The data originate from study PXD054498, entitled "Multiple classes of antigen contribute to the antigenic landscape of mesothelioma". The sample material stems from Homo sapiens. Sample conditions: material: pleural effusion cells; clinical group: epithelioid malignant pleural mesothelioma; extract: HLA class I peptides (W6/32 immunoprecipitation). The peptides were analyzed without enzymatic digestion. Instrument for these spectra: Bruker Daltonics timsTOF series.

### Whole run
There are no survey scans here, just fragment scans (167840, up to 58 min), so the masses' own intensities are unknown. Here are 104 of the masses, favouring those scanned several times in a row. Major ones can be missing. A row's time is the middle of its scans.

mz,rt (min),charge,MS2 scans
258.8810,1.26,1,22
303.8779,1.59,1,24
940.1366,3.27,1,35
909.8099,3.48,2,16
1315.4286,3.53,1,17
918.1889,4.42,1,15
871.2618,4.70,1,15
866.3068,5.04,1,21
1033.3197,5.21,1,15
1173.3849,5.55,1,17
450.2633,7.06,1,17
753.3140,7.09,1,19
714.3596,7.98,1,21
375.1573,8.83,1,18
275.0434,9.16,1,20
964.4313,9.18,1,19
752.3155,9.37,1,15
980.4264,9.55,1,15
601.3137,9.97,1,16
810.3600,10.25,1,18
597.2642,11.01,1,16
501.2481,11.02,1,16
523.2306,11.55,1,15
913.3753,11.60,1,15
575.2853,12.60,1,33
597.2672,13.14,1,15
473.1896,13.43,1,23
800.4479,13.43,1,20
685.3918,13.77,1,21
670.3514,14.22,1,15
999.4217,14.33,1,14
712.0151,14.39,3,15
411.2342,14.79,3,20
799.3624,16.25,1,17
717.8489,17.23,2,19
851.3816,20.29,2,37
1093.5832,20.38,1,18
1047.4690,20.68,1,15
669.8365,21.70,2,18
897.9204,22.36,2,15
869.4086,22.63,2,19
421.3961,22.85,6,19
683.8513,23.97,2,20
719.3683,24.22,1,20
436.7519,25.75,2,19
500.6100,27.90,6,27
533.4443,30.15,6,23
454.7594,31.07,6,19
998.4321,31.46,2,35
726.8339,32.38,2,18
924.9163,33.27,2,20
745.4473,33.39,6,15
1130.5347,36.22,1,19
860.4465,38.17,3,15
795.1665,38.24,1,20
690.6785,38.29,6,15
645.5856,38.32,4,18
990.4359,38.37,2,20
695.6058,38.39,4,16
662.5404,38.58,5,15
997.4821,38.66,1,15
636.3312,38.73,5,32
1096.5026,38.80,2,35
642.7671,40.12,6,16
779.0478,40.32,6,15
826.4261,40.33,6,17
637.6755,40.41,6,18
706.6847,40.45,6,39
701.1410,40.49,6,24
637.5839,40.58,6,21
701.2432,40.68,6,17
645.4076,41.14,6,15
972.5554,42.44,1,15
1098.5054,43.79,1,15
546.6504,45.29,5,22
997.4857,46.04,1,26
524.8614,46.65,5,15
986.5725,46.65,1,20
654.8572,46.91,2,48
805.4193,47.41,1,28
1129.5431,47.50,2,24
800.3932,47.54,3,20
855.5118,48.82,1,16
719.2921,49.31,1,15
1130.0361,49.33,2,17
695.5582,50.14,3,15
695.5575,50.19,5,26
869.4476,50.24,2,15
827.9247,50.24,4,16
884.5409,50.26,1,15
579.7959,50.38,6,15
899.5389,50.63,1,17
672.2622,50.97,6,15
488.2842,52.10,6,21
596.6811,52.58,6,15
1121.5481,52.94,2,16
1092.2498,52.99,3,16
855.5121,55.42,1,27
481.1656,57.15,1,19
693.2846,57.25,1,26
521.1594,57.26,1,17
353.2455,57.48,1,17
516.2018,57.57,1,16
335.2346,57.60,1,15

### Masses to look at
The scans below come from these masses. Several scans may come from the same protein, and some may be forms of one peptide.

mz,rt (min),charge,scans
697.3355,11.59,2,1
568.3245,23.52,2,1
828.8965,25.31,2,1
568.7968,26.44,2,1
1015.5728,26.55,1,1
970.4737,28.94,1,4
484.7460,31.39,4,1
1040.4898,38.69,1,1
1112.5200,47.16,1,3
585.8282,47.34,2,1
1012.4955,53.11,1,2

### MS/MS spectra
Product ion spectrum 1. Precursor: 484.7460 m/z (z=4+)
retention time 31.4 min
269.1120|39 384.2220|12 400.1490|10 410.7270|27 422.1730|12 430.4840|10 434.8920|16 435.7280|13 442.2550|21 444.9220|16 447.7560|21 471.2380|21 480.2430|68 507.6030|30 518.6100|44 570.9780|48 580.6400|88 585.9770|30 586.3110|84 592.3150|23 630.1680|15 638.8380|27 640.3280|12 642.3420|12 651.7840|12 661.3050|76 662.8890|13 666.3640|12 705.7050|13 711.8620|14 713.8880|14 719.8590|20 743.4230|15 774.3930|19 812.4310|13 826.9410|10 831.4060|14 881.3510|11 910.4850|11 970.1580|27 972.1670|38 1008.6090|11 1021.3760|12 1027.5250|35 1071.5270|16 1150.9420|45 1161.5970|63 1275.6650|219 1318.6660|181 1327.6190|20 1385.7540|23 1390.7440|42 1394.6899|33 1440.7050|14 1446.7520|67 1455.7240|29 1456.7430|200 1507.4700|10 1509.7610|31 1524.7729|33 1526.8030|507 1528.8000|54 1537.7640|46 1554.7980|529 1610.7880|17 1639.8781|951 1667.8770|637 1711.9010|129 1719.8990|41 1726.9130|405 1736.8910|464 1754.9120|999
Proposed peptide: not identified

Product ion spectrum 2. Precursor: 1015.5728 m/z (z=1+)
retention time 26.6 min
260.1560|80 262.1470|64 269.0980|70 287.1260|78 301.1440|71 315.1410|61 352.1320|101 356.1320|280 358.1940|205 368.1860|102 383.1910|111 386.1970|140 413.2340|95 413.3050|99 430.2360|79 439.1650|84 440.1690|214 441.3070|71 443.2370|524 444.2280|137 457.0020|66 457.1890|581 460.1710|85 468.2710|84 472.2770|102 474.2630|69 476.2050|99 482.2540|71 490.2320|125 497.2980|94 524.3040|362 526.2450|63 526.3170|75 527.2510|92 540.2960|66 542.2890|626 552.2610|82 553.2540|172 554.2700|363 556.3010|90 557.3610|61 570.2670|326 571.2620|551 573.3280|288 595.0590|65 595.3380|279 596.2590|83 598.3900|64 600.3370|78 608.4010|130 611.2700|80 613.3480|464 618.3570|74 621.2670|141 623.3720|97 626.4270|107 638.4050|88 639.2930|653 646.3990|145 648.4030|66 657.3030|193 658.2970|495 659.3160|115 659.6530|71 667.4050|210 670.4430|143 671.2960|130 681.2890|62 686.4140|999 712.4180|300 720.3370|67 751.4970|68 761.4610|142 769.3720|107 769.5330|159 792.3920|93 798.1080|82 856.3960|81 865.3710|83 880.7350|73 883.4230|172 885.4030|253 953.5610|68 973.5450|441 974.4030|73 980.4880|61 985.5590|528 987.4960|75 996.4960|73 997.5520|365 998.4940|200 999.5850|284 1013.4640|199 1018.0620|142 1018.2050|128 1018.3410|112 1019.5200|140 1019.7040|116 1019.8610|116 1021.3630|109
Proposed peptide: SIELVAVER
Certainty: 0.99
Source protein: Transmembrane protein 131 (TMEM131, Q92545)
Fragment assignments:
| m/z | ion |
|---|---|
| 686.4140 | y6 |
| 613.3480 | b6 |
| 997.5520 | precursor-H2O |
| 524.3040 | b5-H2O |
| 712.4180 | b7 |
| 573.3280 | y5 |
| 595.3380 | b6-H2O |
| 413.2340 | internal ELVA |
| 556.3010 | y5-NH3 |
| 474.2630 | y4 |

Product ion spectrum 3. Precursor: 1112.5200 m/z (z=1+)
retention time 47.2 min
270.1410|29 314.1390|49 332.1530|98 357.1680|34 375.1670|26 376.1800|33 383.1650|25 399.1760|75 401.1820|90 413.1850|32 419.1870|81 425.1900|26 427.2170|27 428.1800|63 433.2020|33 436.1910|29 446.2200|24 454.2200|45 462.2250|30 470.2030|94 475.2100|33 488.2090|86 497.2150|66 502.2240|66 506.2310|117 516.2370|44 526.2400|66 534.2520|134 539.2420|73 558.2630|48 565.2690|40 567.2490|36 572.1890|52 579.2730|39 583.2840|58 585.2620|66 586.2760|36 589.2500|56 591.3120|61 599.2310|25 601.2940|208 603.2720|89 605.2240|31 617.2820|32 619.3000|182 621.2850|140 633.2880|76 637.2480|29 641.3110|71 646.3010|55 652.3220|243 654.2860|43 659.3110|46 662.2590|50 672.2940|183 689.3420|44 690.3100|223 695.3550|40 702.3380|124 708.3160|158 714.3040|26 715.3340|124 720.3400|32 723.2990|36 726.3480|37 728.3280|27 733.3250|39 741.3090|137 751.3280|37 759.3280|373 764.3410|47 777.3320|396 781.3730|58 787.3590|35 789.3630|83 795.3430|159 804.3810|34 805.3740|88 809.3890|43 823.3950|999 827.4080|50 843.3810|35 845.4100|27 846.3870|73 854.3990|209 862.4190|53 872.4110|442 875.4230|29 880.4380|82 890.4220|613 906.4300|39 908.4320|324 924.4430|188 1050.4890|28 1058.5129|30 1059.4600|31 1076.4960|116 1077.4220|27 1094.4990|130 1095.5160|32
Proposed peptide: STTPFSSSIW
Certainty: 0.99
Source protein: Transmembrane protein 131 (TMEM131, Q92545)
Fragment assignments:
| m/z | ion |
|---|---|
| 823.3950 | y7 |
| 890.4220 | b9-H2O |
| 777.3320 | b8-H2O |
| 908.4320 | b9 |
| 690.3100 | b7-H2O |
| 924.4430 | y8 |
| 619.3000 | internal PFSSSI |
| 795.3430 | b8 |
| 708.3160 | b7 |
| 621.2850 | b6 |
| 534.2520 | b5 |
| 332.1530 | internal PFS |
| 603.2720 | b6-H2O |
| 880.4380 | a9 |
| 419.1870 | internal PFSS |
| 579.2730 | y5 |
| 906.4300 | y8-H2O |
| 726.3480 | y6 |
| 433.2020 | internal TPFS |

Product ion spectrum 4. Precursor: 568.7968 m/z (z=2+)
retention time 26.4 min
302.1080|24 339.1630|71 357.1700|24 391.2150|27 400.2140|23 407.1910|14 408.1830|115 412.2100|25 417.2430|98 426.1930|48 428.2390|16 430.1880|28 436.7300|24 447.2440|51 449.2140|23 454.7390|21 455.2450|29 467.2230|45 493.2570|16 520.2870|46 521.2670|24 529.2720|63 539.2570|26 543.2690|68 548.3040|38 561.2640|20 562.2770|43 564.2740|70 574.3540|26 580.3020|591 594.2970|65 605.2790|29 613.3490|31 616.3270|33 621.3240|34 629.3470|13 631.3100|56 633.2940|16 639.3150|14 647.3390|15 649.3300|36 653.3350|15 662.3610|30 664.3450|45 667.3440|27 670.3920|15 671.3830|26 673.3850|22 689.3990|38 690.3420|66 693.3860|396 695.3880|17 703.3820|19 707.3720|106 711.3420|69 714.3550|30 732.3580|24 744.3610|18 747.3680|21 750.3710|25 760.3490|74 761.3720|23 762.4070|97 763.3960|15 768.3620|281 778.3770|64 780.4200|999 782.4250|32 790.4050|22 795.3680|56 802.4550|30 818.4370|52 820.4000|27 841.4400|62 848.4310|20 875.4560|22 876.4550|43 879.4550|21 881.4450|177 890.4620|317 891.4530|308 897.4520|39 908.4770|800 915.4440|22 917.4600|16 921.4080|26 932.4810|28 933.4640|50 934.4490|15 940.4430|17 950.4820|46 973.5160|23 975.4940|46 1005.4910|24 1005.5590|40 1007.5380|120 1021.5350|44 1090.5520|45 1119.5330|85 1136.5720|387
Proposed peptide: EVQSLYREI
Certainty: 0.90
Fragment assignments:
| m/z | ion |
|---|---|
| 780.4200 | y6 |
| 908.4770 | y7 |
| 580.3020 | y4 |
| 693.3860 | y5 |
| 1136.5720 | precursor |
| 890.4620 | y7-H2O |
| 891.4530 | y7-NH3 |
| 1007.5380 | y8 |
| 417.2430 | y3 |
| 762.4070 | y6-H2O |
| 339.1630 | b3-H2O |
| 426.1930 | b4-H2O |
| 520.2870 | internal SLYR |
| 876.4550 | b7 |
| 357.1700 | b3 |
| 1005.4910 | b8 |
| 400.2140 | y3-NH3 |
| 449.2140 | internal YRE |
| 454.7390 | y7²⁺ |
| 763.3960 | y6-NH3 |

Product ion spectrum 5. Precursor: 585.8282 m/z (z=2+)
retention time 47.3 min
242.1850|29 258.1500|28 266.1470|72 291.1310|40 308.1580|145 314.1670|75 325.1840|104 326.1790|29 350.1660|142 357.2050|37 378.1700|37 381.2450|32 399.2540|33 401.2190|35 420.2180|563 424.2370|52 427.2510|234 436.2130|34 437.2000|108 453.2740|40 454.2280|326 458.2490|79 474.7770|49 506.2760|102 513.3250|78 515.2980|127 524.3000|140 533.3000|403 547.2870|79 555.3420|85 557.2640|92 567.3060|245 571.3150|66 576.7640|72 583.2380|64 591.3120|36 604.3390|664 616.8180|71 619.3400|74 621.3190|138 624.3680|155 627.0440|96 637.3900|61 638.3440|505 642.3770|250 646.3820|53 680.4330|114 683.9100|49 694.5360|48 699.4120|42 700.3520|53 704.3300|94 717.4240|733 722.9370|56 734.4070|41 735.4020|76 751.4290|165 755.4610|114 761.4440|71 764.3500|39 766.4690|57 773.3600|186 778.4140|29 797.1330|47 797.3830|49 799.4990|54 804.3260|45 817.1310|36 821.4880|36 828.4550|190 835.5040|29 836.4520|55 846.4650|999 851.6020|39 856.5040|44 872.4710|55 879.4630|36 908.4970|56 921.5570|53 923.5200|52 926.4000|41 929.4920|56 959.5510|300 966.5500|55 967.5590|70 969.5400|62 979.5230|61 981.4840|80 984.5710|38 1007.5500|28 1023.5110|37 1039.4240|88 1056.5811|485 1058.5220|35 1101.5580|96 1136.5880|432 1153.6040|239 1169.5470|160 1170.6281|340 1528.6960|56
Proposed peptide: NPIELAIKSW
Certainty: 0.99
Source protein: Transmembrane protein 131 (TMEM131, Q92545)
Fragment assignments:
| m/z | ion |
|---|---|
| 846.4650 | y7 |
| 717.4240 | y6 |
| 604.3390 | y5 |
| 420.2180 | y3 |
| 638.3440 | b6 |
| 1056.5811 | y9 |
| 533.3000 | y4 |
| 1170.6281 | precursor |
| 454.2280 | b4 |
| 959.5510 | y8 |
| 567.3060 | b5 |
| 427.2510 | internal IELA |
| 828.4550 | y7-H2O |
| 751.4290 | b7 |
| 308.1580 | b3-NH3 |
| 524.3000 | internal PIELA |
| 621.3190 | b6-NH3 |
| 515.2980 | y4-H2O |
| 437.2000 | b4-NH3 |
| 325.1840 | b3 |
| 314.1670 | internal ELA |
| 637.3900 | internal PIELAI |
| 966.5500 | b9 |
| 474.7770 | b9-H2O²⁺ |
| 699.4120 | y6-H2O |
| 734.4070 | b7-NH3 |
| 436.2130 | b4-H2O |
| 242.1850 | internal IK |

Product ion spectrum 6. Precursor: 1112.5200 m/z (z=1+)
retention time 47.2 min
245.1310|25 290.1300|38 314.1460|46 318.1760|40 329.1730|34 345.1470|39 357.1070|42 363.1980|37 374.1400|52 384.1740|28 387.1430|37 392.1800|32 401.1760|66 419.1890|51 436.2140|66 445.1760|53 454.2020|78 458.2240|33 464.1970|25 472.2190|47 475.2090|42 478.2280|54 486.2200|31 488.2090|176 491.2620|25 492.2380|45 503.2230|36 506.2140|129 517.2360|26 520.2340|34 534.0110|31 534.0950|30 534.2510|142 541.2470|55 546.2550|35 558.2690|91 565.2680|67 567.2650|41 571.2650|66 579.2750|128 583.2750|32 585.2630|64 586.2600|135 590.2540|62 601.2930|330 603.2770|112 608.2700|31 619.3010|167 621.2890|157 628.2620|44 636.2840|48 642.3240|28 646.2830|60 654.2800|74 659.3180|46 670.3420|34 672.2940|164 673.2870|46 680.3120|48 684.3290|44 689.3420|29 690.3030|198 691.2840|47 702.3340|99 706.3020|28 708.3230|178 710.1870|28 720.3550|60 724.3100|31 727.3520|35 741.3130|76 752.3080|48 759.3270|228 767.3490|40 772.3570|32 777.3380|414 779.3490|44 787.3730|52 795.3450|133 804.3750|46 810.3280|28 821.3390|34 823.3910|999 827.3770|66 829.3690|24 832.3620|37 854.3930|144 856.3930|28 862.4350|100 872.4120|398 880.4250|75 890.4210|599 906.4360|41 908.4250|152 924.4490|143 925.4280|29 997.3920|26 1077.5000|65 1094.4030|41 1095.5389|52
The same precursor as scan 3 and at about the same time. The peaks in common include scan 3's b5, b6, b7, b8, b9, y5, y7 and y8.
Proposed peptide: STTPFSSSIW
Certainty: 0.99
Source protein: Transmembrane protein 131 (TMEM131, Q92545)
Fragment assignments:
| m/z | ion |
|---|---|
| 823.3910 | y7 |
| 890.4210 | b9-H2O |
| 777.3380 | b8-H2O |
| 690.3030 | b7-H2O |
| 708.3230 | b7 |
| 619.3010 | internal PFSSSI |
| 621.2890 | b6 |
| 908.4250 | b9 |
| 924.4490 | y8 |
| 534.2510 | b5 |
| 795.3450 | b8 |
| 506.2140 | internal PFSSS |
| 579.2750 | y5 |
| 603.2770 | b6-H2O |
| 880.4250 | a9 |
| 419.1890 | internal PFSS |
| 680.3120 | a7 |
| 492.2380 | y4 |
| 906.4360 | y8-H2O |
| 767.3490 | a8 |
| 318.1760 | y2 |
| 290.1300 | b3 |
| 245.1310 | internal PF |

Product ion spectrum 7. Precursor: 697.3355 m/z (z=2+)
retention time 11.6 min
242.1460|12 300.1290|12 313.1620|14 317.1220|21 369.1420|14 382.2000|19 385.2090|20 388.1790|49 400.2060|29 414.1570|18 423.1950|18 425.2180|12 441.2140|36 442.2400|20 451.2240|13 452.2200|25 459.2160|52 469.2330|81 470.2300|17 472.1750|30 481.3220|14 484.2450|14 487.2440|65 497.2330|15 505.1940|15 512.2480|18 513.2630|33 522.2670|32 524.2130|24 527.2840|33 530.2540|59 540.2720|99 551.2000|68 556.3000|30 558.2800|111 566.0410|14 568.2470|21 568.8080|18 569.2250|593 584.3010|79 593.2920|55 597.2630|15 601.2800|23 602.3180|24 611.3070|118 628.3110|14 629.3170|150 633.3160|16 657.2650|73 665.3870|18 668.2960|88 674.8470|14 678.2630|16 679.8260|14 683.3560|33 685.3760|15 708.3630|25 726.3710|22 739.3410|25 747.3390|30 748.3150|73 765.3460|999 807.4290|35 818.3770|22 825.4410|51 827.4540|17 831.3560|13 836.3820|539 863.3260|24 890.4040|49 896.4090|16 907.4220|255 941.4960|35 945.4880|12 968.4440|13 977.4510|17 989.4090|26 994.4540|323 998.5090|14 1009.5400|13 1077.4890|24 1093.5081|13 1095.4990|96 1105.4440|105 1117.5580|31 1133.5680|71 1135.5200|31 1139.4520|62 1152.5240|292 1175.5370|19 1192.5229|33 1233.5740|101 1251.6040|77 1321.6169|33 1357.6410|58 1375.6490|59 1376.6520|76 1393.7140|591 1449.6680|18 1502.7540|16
Proposed peptide: AAVGTSAAPVPSDNH
Certainty: 0.99
Source protein: Apolipoprotein E (APOE, P02649)
Fragment assignments:
| m/z | ion |
|---|---|
| 765.3460 | y7 |
| 569.2250 | y5 |
| 836.3820 | y8 |
| 994.4540 | y10 |
| 1152.5240 | y12 |
| 907.4220 | y9 |
| 629.3170 | b8 |
| 611.3070 | b8-H2O |
| 558.2800 | b7 |
| 1233.5740 | y13-H2O |
| 540.2720 | b7-H2O |
| 1095.4990 | y11 |
| 668.2960 | y6 |
| 469.2330 | b6-H2O |
| 1251.6040 | y13 |
| 748.3150 | y7-NH3 |
| 487.2440 | b6 |
| 825.4410 | b10 |
| 890.4040 | y9-NH3 |
| 807.4290 | b10-H2O |
| 747.3390 | y7-H2O |
| 472.1750 | y4 |
| 708.3630 | b9-H2O |
| 1077.4890 | y11-H2O |
| 818.3770 | y8-H2O |
| 726.3710 | b9 |
| 568.2470 | y12-NH3²⁺ |
| 382.2000 | b5-H2O |
| 414.1570 | internal PSDN |
| 470.2300 | b6-H2O 13C |
| 1009.5400 | b12 |
| 242.1460 | b3 |

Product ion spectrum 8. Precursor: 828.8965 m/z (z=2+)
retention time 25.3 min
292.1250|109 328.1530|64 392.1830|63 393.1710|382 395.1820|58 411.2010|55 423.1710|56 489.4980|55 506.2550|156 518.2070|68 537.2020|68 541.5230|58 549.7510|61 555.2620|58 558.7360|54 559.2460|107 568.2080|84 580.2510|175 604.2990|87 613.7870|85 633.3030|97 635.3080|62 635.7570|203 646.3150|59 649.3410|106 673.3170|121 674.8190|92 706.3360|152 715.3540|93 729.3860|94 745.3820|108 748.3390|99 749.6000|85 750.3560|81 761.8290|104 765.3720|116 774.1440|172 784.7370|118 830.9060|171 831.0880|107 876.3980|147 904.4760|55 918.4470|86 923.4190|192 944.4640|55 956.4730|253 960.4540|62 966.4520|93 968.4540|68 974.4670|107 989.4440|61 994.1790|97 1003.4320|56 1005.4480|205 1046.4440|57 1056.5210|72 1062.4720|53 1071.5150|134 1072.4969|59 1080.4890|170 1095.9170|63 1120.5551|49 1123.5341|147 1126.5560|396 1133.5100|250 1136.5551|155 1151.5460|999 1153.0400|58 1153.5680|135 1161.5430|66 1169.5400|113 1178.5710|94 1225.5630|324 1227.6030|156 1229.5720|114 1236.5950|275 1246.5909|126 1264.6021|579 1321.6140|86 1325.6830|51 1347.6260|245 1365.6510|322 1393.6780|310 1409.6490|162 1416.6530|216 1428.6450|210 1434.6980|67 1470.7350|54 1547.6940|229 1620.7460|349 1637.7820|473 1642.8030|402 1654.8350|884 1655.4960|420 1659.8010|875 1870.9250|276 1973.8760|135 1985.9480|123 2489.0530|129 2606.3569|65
Proposed peptide: EVYSGKTNSNAITSW
Certainty: 0.99
Source protein: M-phase phosphoprotein 9 (MPHOSPH9, Q99550)
Fragment assignments:
| m/z | ion |
|---|---|
| 1151.5460 | b11 |
| 1264.6021 | b12 |
| 393.1710 | y3 |
| 1365.6510 | b13 |
| 1236.5950 | a12 |
| 1133.5100 | b11-H2O |
| 1347.6260 | b13-H2O |
| 1428.6450 | y13 |
| 1080.4890 | b10 |
| 506.2550 | y4 |
| 706.3360 | y13-NH3²⁺ |
| 1123.5341 | a11 |
| 1246.5909 | b12-H2O |
| 673.3170 | y6-H2O |
| 765.3720 | b7 |
| 292.1250 | y2 |
| 748.3390 | b7-NH3 |
| 633.3030 | y12²⁺ |
| 1178.5710 | y11 |
| 966.4520 | b9 |
| 674.8190 | b13-NH3²⁺ |
| 518.2070 | b5-H2O |
| 1434.6980 | b14-H2O |
| 1161.5430 | y11-NH3 |
| 392.1830 | b3 |
| 646.3150 | b6-H2O |
| 1062.4720 | b10-H2O |

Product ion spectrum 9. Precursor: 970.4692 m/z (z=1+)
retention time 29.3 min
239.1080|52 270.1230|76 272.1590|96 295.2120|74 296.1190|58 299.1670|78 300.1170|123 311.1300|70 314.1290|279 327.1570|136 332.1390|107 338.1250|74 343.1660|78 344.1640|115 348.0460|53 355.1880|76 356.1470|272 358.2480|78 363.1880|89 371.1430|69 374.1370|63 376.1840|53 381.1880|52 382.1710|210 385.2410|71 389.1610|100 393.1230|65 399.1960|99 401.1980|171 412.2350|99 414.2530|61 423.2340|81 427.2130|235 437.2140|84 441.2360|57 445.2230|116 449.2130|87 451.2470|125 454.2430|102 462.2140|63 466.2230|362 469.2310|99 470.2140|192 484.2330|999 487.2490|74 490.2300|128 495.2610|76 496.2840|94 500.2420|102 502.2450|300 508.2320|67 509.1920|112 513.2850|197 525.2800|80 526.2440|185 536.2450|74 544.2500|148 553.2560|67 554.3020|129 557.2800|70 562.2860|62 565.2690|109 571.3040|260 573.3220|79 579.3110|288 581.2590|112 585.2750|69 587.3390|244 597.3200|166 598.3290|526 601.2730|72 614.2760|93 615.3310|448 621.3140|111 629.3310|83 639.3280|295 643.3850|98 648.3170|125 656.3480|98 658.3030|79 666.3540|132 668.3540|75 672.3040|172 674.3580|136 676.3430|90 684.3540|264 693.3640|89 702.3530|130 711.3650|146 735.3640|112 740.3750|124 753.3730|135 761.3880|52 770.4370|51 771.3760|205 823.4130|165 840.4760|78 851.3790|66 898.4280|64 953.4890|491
Proposed peptide: ETTLGLSSY
Certainty: 0.99
Source protein: Transmembrane protein 131 (TMEM131, Q92545)
Fragment assignments:
| m/z | ion |
|---|---|
| 484.2330 | b5-H2O |
| 615.3310 | b6 |
| 502.2450 | b5 |
| 639.3280 | y6 |
| 356.1470 | y3 |
| 684.3540 | b7-H2O |
| 587.3390 | a6 |
| 427.2130 | b4-H2O |
| 771.3760 | b8-H2O |
| 526.2440 | y5 |
| 597.3200 | b6-H2O |
| 823.4130 | y8-H2O |
| 674.3580 | a7 |
| 702.3530 | b7 |
| 740.3750 | y7 |
| 445.2230 | b4 |
| 621.3140 | y6-H2O |
| 332.1390 | b3 |
| 469.2310 | y4 |
| 272.1590 | internal TLG |
| 338.1250 | y3-H2O |
| 385.2410 | internal TLGL |
| 508.2320 | y5-H2O |

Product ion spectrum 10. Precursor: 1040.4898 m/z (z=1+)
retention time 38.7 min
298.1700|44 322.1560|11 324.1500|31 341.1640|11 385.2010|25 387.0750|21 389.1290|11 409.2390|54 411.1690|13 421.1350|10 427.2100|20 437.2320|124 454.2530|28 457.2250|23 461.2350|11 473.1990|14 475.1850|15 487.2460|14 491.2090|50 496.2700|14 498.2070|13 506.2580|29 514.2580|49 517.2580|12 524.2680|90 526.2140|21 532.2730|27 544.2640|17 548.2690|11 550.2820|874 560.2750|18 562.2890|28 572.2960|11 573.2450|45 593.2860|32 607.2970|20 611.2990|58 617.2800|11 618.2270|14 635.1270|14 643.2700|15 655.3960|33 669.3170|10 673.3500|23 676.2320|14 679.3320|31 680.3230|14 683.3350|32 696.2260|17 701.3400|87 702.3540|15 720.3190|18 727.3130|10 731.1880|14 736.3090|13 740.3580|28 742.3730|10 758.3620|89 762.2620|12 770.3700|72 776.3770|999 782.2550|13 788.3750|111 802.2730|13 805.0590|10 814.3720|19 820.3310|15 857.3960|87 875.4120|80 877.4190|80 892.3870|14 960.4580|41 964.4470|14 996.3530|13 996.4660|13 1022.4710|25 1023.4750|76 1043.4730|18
Proposed peptide: YTPEPLSSF
Certainty: 0.99
Source protein: Transmembrane protein 164 (TMEM164, Q5U3C3)
Fragment assignments:
| m/z | ion |
|---|---|
| 776.3770 | y7 |
| 550.2820 | y5 |
| 437.2320 | internal PEPL |
| 788.3750 | b7 |
| 524.2680 | internal PEPLS |
| 758.3620 | y7-H2O |
| 857.3960 | b8-H2O |
| 701.3400 | b6 |
| 875.4120 | b8 |
| 877.4190 | y8 |
| 1023.4750 | precursor-NH3 |
| 770.3700 | b7-H2O |
| 611.2990 | internal PEPLSS |
| 491.2090 | b4 |
| 298.1700 | internal PLS |
| 683.3350 | b6-H2O |
| 679.3320 | y6 |
| 324.1500 | internal PEP |
| 532.2730 | y5-H2O |
| 1022.4710 | precursor-H2O |
| 385.2010 | internal PLSS |
| 673.3500 | a6 |
| 427.2100 | internal EPLS |
| 702.3540 | b6 13C |
| 473.1990 | b4-H2O |

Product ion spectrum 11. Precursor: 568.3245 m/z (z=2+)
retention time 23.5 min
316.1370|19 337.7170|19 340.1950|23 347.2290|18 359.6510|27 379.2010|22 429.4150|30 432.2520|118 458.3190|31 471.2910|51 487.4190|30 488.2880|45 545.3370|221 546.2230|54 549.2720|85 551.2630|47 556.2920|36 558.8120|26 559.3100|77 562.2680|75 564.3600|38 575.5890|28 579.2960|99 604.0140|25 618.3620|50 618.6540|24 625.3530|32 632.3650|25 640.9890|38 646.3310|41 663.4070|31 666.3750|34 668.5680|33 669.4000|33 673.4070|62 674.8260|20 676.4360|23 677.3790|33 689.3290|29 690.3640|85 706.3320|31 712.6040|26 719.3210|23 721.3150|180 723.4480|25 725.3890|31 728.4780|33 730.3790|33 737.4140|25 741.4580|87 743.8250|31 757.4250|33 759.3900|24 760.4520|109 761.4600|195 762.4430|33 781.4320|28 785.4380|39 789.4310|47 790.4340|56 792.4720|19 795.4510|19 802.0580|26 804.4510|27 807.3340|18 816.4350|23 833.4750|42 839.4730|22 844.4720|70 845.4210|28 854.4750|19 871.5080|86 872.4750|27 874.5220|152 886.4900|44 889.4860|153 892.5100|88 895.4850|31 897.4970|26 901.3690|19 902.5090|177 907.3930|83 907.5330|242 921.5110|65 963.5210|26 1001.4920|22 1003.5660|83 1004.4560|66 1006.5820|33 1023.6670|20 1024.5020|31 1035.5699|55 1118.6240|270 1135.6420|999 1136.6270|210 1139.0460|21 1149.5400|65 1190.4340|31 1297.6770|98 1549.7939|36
Proposed peptide: EVFSKLGLSR
Certainty: 0.90
Source protein: Transmembrane protein 131 (TMEM131, Q92545)
Fragment assignments:
| m/z | ion |
|---|---|
| 1135.6420 | precursor |
| 907.5330 | y8 |
| 545.3370 | y5 |
| 1136.6270 | precursor 13C |
| 889.4860 | y8-H2O |
| 874.5220 | b8 |
| 432.2520 | y4 |
| 760.4520 | y7 |
| 559.3100 | precursor-H2O²⁺ |
| 673.4070 | y6 |
| 1006.5820 | y9 |

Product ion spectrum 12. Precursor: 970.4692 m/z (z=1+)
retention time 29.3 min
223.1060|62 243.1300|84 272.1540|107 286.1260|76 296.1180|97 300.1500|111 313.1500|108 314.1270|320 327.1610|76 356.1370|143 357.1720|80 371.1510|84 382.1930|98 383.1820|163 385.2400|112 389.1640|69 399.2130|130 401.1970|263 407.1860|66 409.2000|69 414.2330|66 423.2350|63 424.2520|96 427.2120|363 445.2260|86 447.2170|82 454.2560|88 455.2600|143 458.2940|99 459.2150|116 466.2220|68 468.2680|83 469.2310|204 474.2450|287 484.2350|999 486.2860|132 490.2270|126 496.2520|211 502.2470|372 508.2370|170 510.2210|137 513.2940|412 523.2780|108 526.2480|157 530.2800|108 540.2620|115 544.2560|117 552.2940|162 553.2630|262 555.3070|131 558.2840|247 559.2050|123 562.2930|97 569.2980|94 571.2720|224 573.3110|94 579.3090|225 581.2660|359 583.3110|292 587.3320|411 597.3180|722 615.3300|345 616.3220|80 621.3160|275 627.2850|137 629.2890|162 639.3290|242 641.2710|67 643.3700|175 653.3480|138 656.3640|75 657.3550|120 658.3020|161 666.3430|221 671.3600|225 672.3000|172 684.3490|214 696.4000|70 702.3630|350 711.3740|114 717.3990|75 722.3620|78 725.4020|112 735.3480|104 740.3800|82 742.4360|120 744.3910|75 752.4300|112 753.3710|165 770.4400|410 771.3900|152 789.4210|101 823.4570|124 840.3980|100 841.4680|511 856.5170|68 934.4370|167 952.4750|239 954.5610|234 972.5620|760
The same precursor as scan 9 and at about the same time. Recurring here: that scan's b4, b5, b6, b7, y4, y5, y6 and y7.
Proposed peptide: ETTLGLSSY
Certainty: 0.99
Source protein: Transmembrane protein 131 (TMEM131, Q92545)
Fragment assignments:
| m/z | ion |
|---|---|
| 484.2350 | b5-H2O |
| 597.3180 | b6-H2O |
| 587.3320 | a6 |
| 502.2470 | b5 |
| 427.2120 | b4-H2O |
| 702.3630 | b7 |
| 615.3300 | b6 |
| 621.3160 | y6-H2O |
| 639.3290 | y6 |
| 684.3490 | b7-H2O |
| 469.2310 | y4 |
| 508.2370 | y5-H2O |
| 526.2480 | y5 |
| 771.3900 | b8-H2O |
| 385.2400 | internal TLGL |
| 272.1540 | internal TLG |
| 445.2260 | b4 |
| 740.3800 | y7 |
| 722.3620 | y7-H2O |

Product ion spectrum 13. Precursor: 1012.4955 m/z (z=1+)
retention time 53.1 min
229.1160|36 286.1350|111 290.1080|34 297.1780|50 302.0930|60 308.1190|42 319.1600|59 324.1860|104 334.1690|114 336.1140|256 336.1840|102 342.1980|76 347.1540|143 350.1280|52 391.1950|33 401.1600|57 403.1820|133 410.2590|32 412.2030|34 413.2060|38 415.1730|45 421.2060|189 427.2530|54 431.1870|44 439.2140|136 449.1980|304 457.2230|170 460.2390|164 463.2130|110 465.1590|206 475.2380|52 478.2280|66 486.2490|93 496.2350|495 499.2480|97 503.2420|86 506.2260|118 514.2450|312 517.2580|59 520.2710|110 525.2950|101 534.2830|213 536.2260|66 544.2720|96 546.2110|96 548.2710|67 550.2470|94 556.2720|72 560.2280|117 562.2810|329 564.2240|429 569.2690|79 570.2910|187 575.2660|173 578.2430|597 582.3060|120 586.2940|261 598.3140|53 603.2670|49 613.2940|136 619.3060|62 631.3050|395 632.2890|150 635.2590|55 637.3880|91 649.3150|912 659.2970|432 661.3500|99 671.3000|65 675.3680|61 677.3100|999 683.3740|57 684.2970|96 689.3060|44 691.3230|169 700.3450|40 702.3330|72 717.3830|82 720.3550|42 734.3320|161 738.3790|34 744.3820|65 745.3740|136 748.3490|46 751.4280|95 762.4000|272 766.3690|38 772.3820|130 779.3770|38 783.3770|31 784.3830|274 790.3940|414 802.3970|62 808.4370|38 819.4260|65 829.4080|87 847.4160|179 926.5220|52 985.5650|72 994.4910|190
Proposed peptide: EVLDGYLGF
Certainty: 0.99
Source protein: Transmembrane protein 131 (TMEM131, Q92545)
Fragment assignments:
| m/z | ion |
|---|---|
| 677.3100 | b6 |
| 649.3150 | a6 |
| 496.2350 | b5-H2O |
| 659.2970 | b6-H2O |
| 790.3940 | b7 |
| 514.2450 | b5 |
| 449.1980 | internal LDGY |
| 784.3830 | y7 |
| 762.4000 | a7 |
| 336.1140 | internal DGY |
| 994.4910 | precursor-H2O |
| 847.4160 | b8 |
| 457.2230 | b4 |
| 439.2140 | b4-H2O |
| 772.3820 | b7-H2O |
| 334.1690 | internal GYL |
| 286.1350 | internal LDG |
| 336.1840 | y3 |
| 499.2480 | y4 |
| 486.2490 | a5 |
| 829.4080 | b8-H2O |
| 342.1980 | b3 |
| 556.2720 | y5 |
| 671.3000 | y6 |
| 819.4260 | a8 |
| 766.3690 | y7-H2O |
| 229.1160 | b2 |
| 391.1950 | internal GYLG |

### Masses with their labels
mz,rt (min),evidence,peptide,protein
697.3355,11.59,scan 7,AAVGTSAAPVPSDNH,APOE
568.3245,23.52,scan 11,EVFSKLGLSR,TMEM131
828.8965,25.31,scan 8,EVYSGKTNSNAITSW,MPHOSPH9
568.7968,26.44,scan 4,EVQSLYREI,-
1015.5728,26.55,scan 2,SIELVAVER,TMEM131
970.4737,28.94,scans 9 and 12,ETTLGLSSY,TMEM131
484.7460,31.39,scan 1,unlabelled,-
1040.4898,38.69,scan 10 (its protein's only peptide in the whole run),YTPEPLSSF,TMEM164 (rests on one peptide)
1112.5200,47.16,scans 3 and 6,STTPFSSSIW,TMEM131
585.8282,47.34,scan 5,NPIELAIKSW,TMEM131
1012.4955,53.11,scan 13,EVLDGYLGF,TMEM131

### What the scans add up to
- Scans 2, 3, 5, 6, 9, 11, 12 and 13: 6 peptides of Transmembrane protein 131 (TMEM131, Q92545). These scans cover residues 85-93, 427-435, 573-582, 590-598, 1736-1745 and 1800-1809 of its 1883 residues.